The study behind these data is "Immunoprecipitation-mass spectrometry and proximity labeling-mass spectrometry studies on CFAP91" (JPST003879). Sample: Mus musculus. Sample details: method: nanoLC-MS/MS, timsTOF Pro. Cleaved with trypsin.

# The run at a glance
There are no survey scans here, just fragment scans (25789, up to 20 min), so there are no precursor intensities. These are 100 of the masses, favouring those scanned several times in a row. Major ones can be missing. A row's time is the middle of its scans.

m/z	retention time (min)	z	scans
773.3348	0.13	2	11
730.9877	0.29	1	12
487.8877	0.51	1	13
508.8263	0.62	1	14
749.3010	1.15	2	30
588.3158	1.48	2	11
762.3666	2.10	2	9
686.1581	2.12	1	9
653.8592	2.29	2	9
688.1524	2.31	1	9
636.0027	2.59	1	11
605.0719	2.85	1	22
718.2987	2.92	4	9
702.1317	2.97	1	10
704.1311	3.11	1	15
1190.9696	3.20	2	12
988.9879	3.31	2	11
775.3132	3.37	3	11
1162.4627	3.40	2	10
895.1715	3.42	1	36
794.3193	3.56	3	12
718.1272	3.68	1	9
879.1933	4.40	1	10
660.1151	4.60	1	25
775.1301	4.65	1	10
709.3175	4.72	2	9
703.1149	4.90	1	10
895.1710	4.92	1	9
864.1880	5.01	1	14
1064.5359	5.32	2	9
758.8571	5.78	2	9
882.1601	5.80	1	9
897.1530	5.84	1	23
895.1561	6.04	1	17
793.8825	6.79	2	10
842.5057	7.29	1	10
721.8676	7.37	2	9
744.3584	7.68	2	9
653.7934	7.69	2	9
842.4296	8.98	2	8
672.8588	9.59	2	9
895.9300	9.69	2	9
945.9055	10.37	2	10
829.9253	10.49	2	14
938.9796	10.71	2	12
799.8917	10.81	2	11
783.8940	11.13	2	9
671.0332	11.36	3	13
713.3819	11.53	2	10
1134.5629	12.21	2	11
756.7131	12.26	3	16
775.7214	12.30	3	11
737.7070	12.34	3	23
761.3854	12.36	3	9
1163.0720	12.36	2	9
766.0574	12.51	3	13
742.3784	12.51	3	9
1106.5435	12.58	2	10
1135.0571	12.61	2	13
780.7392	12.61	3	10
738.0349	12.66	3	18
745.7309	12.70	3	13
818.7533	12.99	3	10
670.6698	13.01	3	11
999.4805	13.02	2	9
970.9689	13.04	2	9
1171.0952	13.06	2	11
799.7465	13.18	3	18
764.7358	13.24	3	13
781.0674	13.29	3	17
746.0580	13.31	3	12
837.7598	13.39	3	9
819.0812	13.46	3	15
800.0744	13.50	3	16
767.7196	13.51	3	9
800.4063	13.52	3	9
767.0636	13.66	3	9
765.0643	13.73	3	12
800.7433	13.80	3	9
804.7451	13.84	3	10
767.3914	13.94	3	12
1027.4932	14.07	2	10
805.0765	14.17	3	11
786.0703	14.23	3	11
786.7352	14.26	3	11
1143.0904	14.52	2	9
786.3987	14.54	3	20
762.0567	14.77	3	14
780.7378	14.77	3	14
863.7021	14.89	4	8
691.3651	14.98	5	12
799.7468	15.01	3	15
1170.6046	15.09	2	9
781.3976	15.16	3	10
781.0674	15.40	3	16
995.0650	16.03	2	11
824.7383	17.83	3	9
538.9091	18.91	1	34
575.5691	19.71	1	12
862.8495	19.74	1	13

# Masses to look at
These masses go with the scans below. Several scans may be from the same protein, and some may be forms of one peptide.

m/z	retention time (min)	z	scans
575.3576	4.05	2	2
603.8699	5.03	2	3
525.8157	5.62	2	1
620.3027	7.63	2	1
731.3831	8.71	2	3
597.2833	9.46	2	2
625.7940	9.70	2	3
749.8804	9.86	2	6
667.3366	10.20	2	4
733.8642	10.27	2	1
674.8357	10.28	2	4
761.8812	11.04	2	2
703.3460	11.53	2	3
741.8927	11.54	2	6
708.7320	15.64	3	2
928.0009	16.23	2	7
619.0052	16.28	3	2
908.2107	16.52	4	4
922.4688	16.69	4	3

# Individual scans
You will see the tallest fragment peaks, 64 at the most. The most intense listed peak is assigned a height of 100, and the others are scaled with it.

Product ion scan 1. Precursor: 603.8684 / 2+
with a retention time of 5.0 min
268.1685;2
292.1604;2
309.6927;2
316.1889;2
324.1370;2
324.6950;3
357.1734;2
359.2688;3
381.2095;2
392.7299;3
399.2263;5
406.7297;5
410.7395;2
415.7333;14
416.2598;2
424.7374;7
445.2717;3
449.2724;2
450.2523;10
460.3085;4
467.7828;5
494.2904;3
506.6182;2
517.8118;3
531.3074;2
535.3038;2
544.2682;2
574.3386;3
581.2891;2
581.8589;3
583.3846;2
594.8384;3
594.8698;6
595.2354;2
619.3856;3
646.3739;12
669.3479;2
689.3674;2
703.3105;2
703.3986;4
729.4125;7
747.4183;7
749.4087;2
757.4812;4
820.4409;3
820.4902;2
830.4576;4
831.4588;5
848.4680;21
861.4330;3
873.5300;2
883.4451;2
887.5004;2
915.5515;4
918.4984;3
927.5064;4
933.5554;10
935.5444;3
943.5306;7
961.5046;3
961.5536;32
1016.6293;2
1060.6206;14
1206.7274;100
Labelled peaks: 1206.7274 p | 961.5536 b8 | 848.4680 b7 | 1060.6206 b9 | 415.7333 b7-H2O++ | 646.3739 b5 | 933.5554 y8-H2O | 450.2523 b3 | 424.7374 b7++ | 943.5306 b8-H2O | 729.4125 b6-H2O | 747.4183 b6 | 594.8698 p-H2O++ | 757.4812 y7 | 830.4576 b7-H2O | 460.3085 y4 | 359.2688 y3
Matches: {"RVH[Carbamidomethyl]PVTTLVK": "weak, 40%", "[Carbamidomethyl]-RVHPVTTLVK": "very weak, 30%"}

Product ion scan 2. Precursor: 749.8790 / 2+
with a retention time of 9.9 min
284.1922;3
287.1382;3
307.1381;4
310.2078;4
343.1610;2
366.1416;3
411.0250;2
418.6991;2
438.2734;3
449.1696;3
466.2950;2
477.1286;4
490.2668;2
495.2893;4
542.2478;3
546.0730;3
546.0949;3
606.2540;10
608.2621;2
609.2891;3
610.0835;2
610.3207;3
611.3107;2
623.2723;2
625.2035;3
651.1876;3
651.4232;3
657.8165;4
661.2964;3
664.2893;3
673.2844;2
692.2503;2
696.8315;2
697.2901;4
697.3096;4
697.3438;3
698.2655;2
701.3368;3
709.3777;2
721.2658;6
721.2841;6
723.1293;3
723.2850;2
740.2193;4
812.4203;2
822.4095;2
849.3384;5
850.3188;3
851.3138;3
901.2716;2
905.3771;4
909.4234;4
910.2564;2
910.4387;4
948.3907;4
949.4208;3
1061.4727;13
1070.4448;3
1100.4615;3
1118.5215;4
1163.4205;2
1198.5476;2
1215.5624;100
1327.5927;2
Labelled peaks: 1215.5624 y11 | 1061.4727 y9 | 606.2540 y5 | 721.2841 y6 | 849.3384 y7 | 1118.5215 y10 | 307.1381 y2 | 657.8165 y12++ | 495.2893 int(PGIVQ) | 948.3907 y8 | 610.3207 int(PGIVQN[Deamidated]) | 438.2734 b5 | 284.1922 b3 | 343.1610 int(VQN[Deamidated]) | 1198.5476 y11-NH3
Matches: {"AIVPGIVQN[Deamidated]SPDC[Carbamidomethyl]K": "strong, 95%"}

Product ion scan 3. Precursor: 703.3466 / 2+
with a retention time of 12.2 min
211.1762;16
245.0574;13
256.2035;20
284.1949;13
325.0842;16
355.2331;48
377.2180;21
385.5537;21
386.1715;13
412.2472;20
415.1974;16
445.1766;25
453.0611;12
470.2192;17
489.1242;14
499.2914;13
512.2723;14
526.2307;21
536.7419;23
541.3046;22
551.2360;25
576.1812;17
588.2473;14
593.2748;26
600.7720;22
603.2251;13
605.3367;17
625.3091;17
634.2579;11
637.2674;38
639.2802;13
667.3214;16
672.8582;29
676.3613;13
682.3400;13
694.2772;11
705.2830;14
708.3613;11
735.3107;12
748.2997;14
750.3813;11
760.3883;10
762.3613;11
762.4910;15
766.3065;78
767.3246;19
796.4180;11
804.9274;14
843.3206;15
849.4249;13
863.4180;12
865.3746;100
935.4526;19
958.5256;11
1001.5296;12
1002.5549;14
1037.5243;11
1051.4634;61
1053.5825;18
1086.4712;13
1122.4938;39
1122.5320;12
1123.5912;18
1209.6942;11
Labelled peaks: 865.3746 y8 | 766.3065 y7 | 1051.4634 y9 | 355.2331 b3 | 1122.4938 y10 | 637.2674 y6 | 541.3046 b4 | 526.2307 y9++ | 256.2035 a2 | 415.1974 int(WVE) | 748.2997 y7-H2O | 284.1949 b2
Matches: {"[Carbamidomethyl]-LLAWVESSGC[Carbamidomethyl]AR": "weak, 40%"}

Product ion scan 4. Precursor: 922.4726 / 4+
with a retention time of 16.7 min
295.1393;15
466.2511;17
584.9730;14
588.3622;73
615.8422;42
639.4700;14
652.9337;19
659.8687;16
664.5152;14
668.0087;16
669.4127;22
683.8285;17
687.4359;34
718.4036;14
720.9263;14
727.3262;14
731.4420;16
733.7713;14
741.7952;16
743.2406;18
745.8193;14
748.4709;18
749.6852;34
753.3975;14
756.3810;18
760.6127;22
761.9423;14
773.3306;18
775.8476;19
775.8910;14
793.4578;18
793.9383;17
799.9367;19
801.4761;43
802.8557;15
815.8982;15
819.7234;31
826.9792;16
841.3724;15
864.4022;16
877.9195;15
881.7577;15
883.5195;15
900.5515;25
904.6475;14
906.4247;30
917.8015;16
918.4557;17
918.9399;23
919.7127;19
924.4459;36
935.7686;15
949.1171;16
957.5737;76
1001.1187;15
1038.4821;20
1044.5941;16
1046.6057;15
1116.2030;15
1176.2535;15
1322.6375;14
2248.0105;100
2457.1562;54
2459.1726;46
Labelled peaks: 957.5737 y10 | 588.3622 y6 | 2457.1562 b23 | 801.4761 y8 | 615.8422 y12++ | 687.4359 y7 | 749.6852 b21+++ | 819.7234 b23+++ | 900.5515 y9 | 1044.5941 y11 | 881.7577 b24+++ | 883.5195 y9-NH3 | 761.9423 y15-NH3++ | 720.9263 y14++
Matches: {"[Carbamidomethyl]-LGVNPTSC[Carbamidomethyl]HGWVLGEHGDSSVPIWSGVNVAGVTLK": "very weak, 30%"}

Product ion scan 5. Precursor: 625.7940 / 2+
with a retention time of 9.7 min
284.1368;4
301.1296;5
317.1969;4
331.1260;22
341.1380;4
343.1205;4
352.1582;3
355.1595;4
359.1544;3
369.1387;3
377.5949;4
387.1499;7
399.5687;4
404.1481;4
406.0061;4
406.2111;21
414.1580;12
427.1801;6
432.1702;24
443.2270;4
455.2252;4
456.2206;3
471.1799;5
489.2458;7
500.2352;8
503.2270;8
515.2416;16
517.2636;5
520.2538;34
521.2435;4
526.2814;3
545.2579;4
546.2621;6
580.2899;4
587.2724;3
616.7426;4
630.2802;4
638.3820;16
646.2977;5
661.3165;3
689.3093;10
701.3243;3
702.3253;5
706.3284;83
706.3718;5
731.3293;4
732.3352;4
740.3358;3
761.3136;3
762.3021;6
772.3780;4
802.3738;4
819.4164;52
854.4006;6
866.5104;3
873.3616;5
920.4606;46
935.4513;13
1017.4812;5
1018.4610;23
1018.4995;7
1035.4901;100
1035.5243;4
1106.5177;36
Labelled peaks: 1035.4901 y8 | 706.3284 y5 | 819.4164 y6 | 920.4606 y7 | 1106.5177 y9 | 520.2538 y4 | 432.1702 b4 | 1018.4610 y8-NH3 | 331.1260 b3 | 406.2111 y3 | 414.1580 b4-H2O | 689.3093 y5-NH3 | 503.2270 y4-NH3 | 301.1296 int(WN) | 517.2636 a5 | 1017.4812 y8-H2O | 731.3293 b6 | 545.2579 b5
Matches: {"[Carbamidomethyl]-SADTLWNMQK": "strong, 85%"}

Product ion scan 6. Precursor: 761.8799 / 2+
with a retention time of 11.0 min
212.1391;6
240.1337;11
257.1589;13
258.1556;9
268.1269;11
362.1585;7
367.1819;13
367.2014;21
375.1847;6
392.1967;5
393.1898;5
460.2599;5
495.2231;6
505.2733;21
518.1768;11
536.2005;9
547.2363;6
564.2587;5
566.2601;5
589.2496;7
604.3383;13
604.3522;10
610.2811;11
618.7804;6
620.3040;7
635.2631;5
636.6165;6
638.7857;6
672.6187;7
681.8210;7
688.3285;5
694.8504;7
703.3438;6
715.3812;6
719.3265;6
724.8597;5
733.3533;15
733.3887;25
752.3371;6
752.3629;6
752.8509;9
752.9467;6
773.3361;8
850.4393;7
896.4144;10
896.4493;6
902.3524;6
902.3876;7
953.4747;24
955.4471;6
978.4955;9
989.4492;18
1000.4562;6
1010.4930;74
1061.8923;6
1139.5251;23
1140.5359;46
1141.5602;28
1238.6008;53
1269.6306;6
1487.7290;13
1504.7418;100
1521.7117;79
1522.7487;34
Labelled peaks: 1010.4930 y9 | 1238.6008 y11 | 1522.7487 p | 733.3887 y6 | 953.4747 y8 | 1139.5251 y10 | 505.2733 y4 | 367.2014 y6++ | 257.1589 a2 | 610.2811 b6-NH3 | 268.1269 b2-NH3 | 604.3522 y5 | 773.3361 b7-NH3 | 902.3876 b8-NH3 | 715.3812 y6-H2O | 1000.4562 b9-H2O | 896.4493 y7 | 392.1967 y3
Matches: {"[Carbamidomethyl]-QVVEGGYEVLNMK": "weak, 45%"}

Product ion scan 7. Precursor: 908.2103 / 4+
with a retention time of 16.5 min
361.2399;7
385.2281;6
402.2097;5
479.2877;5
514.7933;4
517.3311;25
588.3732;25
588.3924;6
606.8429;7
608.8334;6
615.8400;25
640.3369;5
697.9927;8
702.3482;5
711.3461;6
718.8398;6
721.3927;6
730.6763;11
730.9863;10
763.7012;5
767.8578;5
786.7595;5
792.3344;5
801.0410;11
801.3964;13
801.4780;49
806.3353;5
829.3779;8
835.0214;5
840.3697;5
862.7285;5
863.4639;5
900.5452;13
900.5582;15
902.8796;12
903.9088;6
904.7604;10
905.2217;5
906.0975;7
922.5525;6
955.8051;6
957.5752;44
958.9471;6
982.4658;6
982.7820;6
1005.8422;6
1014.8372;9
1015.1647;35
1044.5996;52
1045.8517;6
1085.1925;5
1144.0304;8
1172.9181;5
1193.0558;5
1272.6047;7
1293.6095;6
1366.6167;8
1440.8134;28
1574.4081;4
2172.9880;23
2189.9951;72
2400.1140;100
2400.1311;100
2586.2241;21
Labelled peaks: 2400.1311 b23 | 2189.9951 b21 | 1044.5996 y11 | 801.4780 y8 | 957.5752 y10 | 1440.8134 y14 | 588.3732 y6 | 517.3311 y5 | 615.8400 y12++ | 2172.9880 b21-NH3 | 2586.2241 b24 | 900.5452 y9 | 730.6763 b21+++ | 1014.8372 b29+++ | 829.3779 b8 | 1144.0304 b22++ | 361.2399 y3 | 606.8429 y12-H2O++ | 958.9471 b18++ | 711.3461 b13++ | 1293.6095 b24++ | 479.2877 y10++ | 702.3482 b13-H2O++ | 1172.9181 y34+++ | 862.7285 b24+++
Matches: {"LGVNPTSC[Carbamidomethyl]HGWVLGEHGDSSVPIWSGVNVAGVTLK": "strong, 90%"}

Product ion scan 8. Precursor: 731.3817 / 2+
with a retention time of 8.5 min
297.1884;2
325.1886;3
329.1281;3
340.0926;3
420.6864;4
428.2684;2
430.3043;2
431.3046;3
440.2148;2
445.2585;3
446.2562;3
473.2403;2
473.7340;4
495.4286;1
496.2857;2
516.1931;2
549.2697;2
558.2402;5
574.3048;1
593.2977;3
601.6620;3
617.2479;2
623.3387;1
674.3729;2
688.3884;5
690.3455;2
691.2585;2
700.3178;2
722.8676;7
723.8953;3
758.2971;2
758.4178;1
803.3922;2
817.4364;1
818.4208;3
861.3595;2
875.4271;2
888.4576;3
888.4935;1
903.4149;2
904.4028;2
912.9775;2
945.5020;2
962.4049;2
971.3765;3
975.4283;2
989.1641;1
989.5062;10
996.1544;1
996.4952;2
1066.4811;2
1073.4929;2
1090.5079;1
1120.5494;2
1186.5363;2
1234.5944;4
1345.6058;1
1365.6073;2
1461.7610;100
Labelled peaks: 1461.7610 p | 989.5062 y9 | 722.8676 p-NH3++ | 688.3884 y6 | 1234.5944 y11 | 325.1886 b3-NH3 | 888.4576 y8 | 1120.5494 y10 | 875.4271 a8 | 430.3043 y4 | 903.4149 b8 | 817.4364 y7 | 574.3048 b5
Matches: {"KVNMTAEEEGLLK": "very strong, 99%"}

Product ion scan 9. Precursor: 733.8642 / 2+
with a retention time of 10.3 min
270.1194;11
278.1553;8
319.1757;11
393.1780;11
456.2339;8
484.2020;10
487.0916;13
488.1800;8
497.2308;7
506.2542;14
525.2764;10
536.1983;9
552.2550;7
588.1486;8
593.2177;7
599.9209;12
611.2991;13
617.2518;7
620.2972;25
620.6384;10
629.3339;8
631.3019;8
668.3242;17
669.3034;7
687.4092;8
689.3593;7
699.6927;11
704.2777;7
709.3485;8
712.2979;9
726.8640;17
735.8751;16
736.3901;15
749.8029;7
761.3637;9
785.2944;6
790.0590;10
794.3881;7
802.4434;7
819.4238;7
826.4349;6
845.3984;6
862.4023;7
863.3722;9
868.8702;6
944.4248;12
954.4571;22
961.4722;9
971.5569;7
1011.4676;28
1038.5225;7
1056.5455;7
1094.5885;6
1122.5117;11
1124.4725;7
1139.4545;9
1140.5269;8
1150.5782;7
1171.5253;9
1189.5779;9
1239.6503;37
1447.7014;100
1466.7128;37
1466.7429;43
Labelled peaks: 1466.7128 p | 1011.4676 y9 | 620.2972 y11++ | 954.4571 y8 | 506.2542 y4 | 611.2991 y11-H2O++ | 944.4248 b9-NH3 | 393.1780 y3 | 1122.5117 y10-H2O | 961.4722 b9 | 1189.5779 b11 | 278.1553 y2 | 1140.5269 y10 | 497.2308 y9-H2O++ | 1056.5455 b10-H2O | 862.4023 b8
Matches: {"QVVEGGYEVLN[Deamidated]MK": "very strong, 98%"}

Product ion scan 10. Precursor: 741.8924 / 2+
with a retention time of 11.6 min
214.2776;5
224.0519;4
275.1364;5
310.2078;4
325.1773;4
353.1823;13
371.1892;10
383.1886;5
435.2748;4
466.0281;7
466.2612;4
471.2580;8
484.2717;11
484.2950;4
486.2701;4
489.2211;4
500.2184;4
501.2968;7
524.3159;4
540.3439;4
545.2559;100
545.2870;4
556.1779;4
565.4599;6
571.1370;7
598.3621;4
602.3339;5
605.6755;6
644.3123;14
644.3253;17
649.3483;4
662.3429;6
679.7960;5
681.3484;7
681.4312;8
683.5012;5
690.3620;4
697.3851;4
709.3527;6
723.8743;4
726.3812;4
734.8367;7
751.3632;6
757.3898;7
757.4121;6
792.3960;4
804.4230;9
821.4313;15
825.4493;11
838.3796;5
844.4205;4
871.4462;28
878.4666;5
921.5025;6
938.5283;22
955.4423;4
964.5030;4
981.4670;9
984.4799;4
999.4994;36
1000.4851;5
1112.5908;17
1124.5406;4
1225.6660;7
Labelled peaks: 545.2559 y4 | 999.4994 y8 | 871.4462 y7 | 938.5283 b8 | 1112.5908 y9 | 644.3253 y5 | 353.1823 b3-H2O | 484.2717 b4 | 371.1892 b3 | 1225.6660 y10 | 757.4121 y6 | 921.5025 b8-NH3 | 709.3527 b6-NH3 | 726.3812 b6 | 466.2612 b4-H2O
Matches: {"EQLIQNLVPED[Carbamidomethyl]K": "weak, 40%", "EQLIQNLVPE[Carbamidomethyl]DK": "very weak, 35%"}

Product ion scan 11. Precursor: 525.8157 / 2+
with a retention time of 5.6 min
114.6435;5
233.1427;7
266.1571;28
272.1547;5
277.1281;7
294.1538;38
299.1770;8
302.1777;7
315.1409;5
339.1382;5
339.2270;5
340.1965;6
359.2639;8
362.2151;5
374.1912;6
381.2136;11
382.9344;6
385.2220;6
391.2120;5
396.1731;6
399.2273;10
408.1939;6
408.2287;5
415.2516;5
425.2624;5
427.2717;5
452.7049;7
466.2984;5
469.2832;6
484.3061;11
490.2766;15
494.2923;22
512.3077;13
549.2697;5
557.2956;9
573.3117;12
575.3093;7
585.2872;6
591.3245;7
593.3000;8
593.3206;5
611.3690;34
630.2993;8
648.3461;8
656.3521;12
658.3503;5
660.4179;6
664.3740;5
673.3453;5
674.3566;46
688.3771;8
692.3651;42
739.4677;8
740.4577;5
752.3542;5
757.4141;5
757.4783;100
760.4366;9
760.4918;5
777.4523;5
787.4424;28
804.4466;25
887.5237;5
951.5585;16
Labelled peaks: 757.4783 y7 | 674.3566 b6-H2O | 692.3651 b6 | 294.1538 b2 | 787.4424 b7-H2O | 266.1571 a2 | 951.5585 y8 | 490.2766 b4 | 512.3077 int(PVTTL) | 573.3117 b5-H2O | 359.2639 y3 | 739.4677 y7-H2O | 591.3245 b5 | 660.4179 y6 | 415.2516 int(VTTL) | 740.4577 y7-NH3 | 391.2120 b3 | 664.3740 a6
Matches: {"VH[Carbamidomethyl]PVTTLVK": "weak, 60%", "[Carbamidomethyl]-VHPVTTLVK": "very weak, 30%"}

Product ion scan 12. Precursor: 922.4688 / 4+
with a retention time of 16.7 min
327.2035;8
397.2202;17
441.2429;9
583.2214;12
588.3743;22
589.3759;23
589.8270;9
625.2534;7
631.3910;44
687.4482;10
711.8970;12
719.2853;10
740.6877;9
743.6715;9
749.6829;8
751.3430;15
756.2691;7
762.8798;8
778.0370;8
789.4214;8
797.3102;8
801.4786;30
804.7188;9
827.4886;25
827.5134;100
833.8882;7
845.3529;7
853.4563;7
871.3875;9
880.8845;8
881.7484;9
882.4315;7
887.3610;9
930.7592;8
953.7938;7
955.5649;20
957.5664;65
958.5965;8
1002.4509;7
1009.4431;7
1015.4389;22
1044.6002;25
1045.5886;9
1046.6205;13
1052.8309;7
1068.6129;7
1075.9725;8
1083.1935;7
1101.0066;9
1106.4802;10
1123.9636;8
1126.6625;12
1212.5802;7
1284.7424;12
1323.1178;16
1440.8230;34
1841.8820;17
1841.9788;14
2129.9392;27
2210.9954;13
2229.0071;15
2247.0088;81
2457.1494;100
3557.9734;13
Labelled peaks: 2457.1494 b23 | 2247.0088 b21 | 957.5664 y10 | 1440.8230 y14 | 801.4786 y8 | 2129.9392 b20-H2O | 1044.6002 y11 | 588.3743 y6 | 397.2202 int(PIW) | 2229.0071 b21-H2O | 711.8970 y14-H2O++ | 687.4482 y7 | 441.2429 b4 | 881.7484 b24+++ | 749.6829 b21+++ | 327.2035 b3
Matches: {"[Carbamidomethyl]-LGVNPTSC[Carbamidomethyl]HGWVLGEHGDSSVPIWSGVNVAGVTLK": "weak, 40%"}

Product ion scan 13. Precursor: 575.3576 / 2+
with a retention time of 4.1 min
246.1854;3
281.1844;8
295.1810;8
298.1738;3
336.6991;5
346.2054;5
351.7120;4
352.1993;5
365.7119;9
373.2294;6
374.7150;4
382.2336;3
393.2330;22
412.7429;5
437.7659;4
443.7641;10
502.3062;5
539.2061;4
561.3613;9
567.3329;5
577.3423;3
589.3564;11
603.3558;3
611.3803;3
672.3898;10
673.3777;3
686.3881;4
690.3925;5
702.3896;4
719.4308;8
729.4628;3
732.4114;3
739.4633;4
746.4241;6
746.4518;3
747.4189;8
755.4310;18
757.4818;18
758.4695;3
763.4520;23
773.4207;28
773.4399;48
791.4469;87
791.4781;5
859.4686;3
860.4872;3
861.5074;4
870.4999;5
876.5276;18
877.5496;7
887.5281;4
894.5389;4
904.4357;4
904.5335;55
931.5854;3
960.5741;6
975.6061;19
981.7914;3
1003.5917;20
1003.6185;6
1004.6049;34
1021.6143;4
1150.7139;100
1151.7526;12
Labelled peaks: 791.4469 b7 | 904.5335 b8 | 773.4399 b7-H2O | 763.4520 a7 | 393.2330 b3 | 1003.5917 b9 | 975.6061 y9-H2O | 757.4818 y7 | 876.5276 y8-H2O | 589.3564 b5 | 443.7641 b8-H2O++ | 672.3898 b6-H2O | 561.3613 y5 | 281.1844 y5++ | 295.1810 b5++ | 336.6991 b6-H2O++ | 690.3925 b6 | 502.3062 b9++ | 894.5389 y8 | 739.4633 y7-H2O | 246.1854 y2 | 298.1738 int(PVT) | 673.3777 b6-NH3
Matches: {"RVHPVTTLVK": "very strong, 99%"}

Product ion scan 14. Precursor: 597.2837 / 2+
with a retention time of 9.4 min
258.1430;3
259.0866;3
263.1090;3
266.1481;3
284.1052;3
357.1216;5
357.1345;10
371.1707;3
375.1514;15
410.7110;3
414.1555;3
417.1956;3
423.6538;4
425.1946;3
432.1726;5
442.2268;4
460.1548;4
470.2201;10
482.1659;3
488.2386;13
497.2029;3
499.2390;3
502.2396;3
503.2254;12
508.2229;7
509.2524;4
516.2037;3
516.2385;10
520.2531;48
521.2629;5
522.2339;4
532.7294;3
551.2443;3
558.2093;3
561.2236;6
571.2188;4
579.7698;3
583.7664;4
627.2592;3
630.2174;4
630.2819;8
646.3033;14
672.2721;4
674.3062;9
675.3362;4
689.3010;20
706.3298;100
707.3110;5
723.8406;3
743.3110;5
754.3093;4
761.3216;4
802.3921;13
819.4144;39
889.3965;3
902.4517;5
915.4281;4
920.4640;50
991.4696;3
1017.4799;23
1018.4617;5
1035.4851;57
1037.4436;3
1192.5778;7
Relative to scan 5, this peptide measures about 57.02 Da lighter. Recurring here: that scan's y4, y5, y6, y7 and y8. Moved by the same mass: that scan's b4 to 375.1514, b5 to 488.2386, b6 to 674.3062.
Labelled peaks: 706.3298 y5 | 1035.4851 y8 | 920.4640 y7 | 520.2531 y4 | 819.4144 y6 | 1017.4799 y8-H2O | 689.3010 y5-NH3 | 375.1514 b4 | 802.3921 y6-NH3 | 488.2386 b5 | 503.2254 y4-NH3 | 470.2201 b5-H2O | 357.1345 b4-H2O | 674.3062 b6 | 902.4517 y7-H2O | 1018.4617 y8-NH3 | 509.2524 y8-H2O++ | 502.2396 y4-H2O | 258.1430 y2-NH3
Matches: {"SADTLWNMQK": "very strong, 99%"}

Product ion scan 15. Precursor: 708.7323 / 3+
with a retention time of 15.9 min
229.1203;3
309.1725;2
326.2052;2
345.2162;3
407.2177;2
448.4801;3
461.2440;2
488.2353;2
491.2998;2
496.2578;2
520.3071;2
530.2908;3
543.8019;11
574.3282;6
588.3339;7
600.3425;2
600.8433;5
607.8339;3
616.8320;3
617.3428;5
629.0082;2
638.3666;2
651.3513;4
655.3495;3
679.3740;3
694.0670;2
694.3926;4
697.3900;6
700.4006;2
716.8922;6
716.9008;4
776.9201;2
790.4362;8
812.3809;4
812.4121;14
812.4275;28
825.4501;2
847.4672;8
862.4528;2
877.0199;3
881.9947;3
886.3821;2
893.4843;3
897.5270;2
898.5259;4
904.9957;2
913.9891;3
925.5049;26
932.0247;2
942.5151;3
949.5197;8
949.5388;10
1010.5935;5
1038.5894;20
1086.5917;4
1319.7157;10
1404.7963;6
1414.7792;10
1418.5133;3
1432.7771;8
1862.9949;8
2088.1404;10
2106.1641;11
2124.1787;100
Labelled peaks: 2124.1787 p | 812.4275 b7 | 925.5049 b8 | 1038.5894 b9 | 543.8019 y10++ | 949.5388 y9 | 1319.7157 b12 | 1414.7792 b13-H2O | 790.4362 b14++ | 1432.7771 b13 | 1862.9949 b17-H2O | 588.3339 b10++ | 1404.7963 a13 | 697.3900 b6 | 716.9008 b13++ | 651.3513 b12-H2O++ | 1086.5917 y10 | 345.2162 y3 | 229.1203 int(LD) | 881.9947 b16-NH3++ | 616.8320 b11++ | 607.8339 b11-H2O++ | 862.4528 y16-NH3++ | 496.2578 b4-NH3 | 600.3425 y11++ | 932.0247 b17-H2O++
Matches: {"[Carbamidomethyl]-LRGEALDLLHGSLFLSTPK": "weak, 60%", "LRGE[Carbamidomethyl]ALDLLHGSLFLSTPK": "very weak, 5%"}

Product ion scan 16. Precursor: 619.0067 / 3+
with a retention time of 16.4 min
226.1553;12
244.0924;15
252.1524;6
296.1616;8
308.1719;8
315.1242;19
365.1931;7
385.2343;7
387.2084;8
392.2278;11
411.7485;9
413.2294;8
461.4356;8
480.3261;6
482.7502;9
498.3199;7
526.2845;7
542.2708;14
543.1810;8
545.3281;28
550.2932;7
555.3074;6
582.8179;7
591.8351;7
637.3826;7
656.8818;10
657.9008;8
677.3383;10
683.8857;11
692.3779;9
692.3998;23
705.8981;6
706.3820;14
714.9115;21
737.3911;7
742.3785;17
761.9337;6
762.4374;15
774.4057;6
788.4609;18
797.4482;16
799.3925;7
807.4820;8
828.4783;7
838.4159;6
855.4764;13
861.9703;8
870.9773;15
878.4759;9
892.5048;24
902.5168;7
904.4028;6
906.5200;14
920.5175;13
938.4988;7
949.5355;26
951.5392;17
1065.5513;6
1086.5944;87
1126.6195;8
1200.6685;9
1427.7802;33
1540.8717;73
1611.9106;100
Labelled peaks: 1611.9106 y15 | 1086.5944 y10 | 1540.8717 y14 | 1427.7802 y13 | 545.3281 y5 | 949.5355 y9 | 892.5048 y8 | 692.3998 y6 | 315.1242 b3 | 788.4609 y7-NH3 | 797.4482 y15-H2O++ | 244.0924 b2 | 870.9773 y16++ | 226.1553 y2-H2O | 656.8818 y12++ | 861.9703 y16-H2O++ | 308.1719 int(LHG) | 591.8351 y11-NH3++ | 761.9337 y14-H2O++
Matches: {"[Carbamidomethyl]-GEALDLLHGSLFLSTPK": "strong, 85%"}

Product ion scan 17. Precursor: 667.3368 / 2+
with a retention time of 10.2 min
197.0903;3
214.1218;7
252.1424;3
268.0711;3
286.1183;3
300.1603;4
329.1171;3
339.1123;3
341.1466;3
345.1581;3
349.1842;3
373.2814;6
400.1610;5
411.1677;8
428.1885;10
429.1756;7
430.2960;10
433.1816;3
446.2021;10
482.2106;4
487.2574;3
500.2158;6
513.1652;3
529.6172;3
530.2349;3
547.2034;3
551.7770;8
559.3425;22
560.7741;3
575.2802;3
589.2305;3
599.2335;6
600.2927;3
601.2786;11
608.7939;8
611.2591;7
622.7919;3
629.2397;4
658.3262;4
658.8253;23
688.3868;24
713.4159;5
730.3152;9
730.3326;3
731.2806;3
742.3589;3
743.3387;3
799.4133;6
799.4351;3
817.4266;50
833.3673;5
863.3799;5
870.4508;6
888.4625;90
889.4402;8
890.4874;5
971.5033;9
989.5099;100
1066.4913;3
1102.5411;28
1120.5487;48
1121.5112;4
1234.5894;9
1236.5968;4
Relative to scan 8, the neutral mass is about 128.09 Da lighter. Recurring here: that scan's y4, y6, y7, y8, y9, y10 and y11.
Labelled peaks: 989.5099 y9 | 888.4625 y8 | 817.4266 y7 | 1120.5487 y10 | 1102.5411 y10-H2O | 688.3868 y6 | 658.8253 p-NH3++ | 559.3425 y5 | 430.2960 y4 | 446.2021 b4 | 428.1885 b4-H2O | 1234.5894 y11 | 971.5033 y9-H2O | 608.7939 y11-H2O++ | 551.7770 y10-H2O++ | 429.1756 b4-NH3 | 500.2158 b5-NH3 | 373.2814 y3 | 799.4133 y7-H2O | 870.4508 y8-H2O | 658.3262 p-H2O++ | 197.0903 b2-NH3 | 345.1581 b3 | 560.7741 y10++
Matches: {"VNMTAEEEGLLK": "very strong, 99%"}

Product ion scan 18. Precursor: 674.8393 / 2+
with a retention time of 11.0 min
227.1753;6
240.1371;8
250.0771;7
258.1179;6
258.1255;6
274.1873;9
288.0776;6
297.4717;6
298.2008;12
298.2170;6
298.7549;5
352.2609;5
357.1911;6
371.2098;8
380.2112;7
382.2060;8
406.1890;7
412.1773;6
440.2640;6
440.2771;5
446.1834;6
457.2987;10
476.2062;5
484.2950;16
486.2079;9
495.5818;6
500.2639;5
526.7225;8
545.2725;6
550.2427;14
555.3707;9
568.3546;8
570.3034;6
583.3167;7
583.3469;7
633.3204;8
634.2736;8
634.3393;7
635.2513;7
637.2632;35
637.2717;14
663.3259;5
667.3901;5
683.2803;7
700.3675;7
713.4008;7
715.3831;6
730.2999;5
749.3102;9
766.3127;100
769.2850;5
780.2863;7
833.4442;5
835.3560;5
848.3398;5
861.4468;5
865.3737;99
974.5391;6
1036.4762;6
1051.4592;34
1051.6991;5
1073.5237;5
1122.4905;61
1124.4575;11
Labelled peaks: 766.3127 y7 | 865.3737 y8 | 1122.4905 y10 | 1051.4592 y9 | 484.2950 b4 | 637.2717 y6 | 550.2427 y5 | 371.2098 int(LAW) | 406.1890 y3 | 446.1834 y4-NH3 | 258.1255 int(AW) | 357.1911 int(AWV) | 227.1753 b2 | 298.2170 b3 | 848.3398 y8-NH3
Matches: {"LLAWVESSGC[Carbamidomethyl]AR": "very strong, 99%"}

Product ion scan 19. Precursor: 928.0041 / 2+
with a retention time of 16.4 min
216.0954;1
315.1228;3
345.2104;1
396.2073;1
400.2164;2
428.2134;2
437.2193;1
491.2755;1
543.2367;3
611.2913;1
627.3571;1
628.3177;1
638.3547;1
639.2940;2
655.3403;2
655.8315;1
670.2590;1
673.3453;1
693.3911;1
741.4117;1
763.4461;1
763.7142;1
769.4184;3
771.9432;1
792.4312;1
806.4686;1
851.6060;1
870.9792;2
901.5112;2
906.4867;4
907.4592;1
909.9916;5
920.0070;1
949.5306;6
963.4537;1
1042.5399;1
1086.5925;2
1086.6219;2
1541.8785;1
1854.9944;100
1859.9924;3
Labelled peaks: 1854.9944 p | 949.5306 y9 | 543.2367 b5 | 769.4184 b7 | 1086.5925 y10 | 870.9792 y16++ | 428.2134 b4 | 400.2164 a4 | 216.0954 a2 | 741.4117 a7 | 655.8315 b12++ | 345.2104 y3 | 806.4686 y15++
Matches: {"[Carbamidomethyl]-GEALDLLHGSLFLSTPK": "very weak, 35%"}

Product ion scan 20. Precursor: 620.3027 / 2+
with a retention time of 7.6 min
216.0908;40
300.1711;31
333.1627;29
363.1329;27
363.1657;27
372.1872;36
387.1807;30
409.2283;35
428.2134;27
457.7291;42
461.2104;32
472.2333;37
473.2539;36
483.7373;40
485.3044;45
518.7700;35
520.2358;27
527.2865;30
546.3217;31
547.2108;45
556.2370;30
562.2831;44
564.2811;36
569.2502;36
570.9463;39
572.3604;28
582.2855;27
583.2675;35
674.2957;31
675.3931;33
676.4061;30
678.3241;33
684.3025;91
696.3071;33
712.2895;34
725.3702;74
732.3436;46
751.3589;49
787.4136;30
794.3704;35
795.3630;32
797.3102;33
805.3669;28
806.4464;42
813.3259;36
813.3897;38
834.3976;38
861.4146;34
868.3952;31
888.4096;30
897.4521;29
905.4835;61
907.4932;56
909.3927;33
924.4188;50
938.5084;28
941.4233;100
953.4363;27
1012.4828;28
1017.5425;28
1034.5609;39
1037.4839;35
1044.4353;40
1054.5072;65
Labelled peaks: 941.4233 y8 | 725.3702 y6 | 1054.5072 y9 | 924.4188 y8-NH3 | 473.2539 y4-H2O | 518.7700 y9-H2O++ | 1037.4839 y9-NH3 | 795.3630 y7-NH3 | 428.2134 b4
Matches: {"NALESYAVNMK": "weak, 40%"}

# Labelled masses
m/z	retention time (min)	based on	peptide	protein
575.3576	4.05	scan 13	RVHPVTTLVK	Ldhc
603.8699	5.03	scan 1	RVH[Carbamidomethyl]PVTTLVK (only a guess)	Ldhc, if the peptide is right
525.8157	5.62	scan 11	VH[Carbamidomethyl]PVTTLVK (site uncertain)	Ldhc
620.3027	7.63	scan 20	NALESYAVNMK (only a guess)	-
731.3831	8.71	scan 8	KVNMTAEEEGLLK	Ldhc
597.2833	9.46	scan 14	SADTLWNMQK	Ldhc
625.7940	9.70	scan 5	[Carbamidomethyl]-SADTLWNMQK	Ldhc
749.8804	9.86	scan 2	AIVPGIVQN[Deamidated]SPDC[Carbamidomethyl]K	Ldhc
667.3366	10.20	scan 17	VNMTAEEEGLLK	Ldhc
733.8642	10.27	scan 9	QVVEGGYEVLN[Deamidated]MK	Ldhc
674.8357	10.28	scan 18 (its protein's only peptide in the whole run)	LLAWVESSGC[Carbamidomethyl]AR	Psmg2 (rests on one peptide)
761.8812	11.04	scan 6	[Carbamidomethyl]-QVVEGGYEVLNMK (only a guess)	Ldhc, if the peptide is right
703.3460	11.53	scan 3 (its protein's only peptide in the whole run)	[Carbamidomethyl]-LLAWVESSGC[Carbamidomethyl]AR (only a guess)	Psmg2, if the peptide is right (rests on one peptide)
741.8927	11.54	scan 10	EQLIQNLVPED[Carbamidomethyl]K (only a guess)	Ldhc, if the peptide is right
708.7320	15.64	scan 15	[Carbamidomethyl]-LRGEALDLLHGSLFLSTPK (uncertain)	Ldhc, if the peptide is right
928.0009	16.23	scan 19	[Carbamidomethyl]-GEALDLLHGSLFLSTPK (only a guess)	Ldhc, if the peptide is right
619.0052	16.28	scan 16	[Carbamidomethyl]-GEALDLLHGSLFLSTPK	Ldhc
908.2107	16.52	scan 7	LGVNPTSC[Carbamidomethyl]HGWVLGEHGDSSVPIWSGVNVAGVTLK	Ldhc
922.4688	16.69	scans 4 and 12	[Carbamidomethyl]-LGVNPTSC[Carbamidomethyl]HGWVLGEHGDSSVPIWSGVNVAGVTLK (only a guess)	Ldhc, if the peptide is right

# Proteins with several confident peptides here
- Scans 2, 5, 7, 8, 9, 11, 13, 14, 16 and 17: 9 peptides of L-lactate dehydrogenase C chain (Ldhc, P00342). These scans cover residues 60-76, 119-132, 178-212, 233-245, 269-278, 305-317 and 319-328 of its 332 residues. Scans 1, 4, 6, 10, 12, 15 and 19 may belong here too.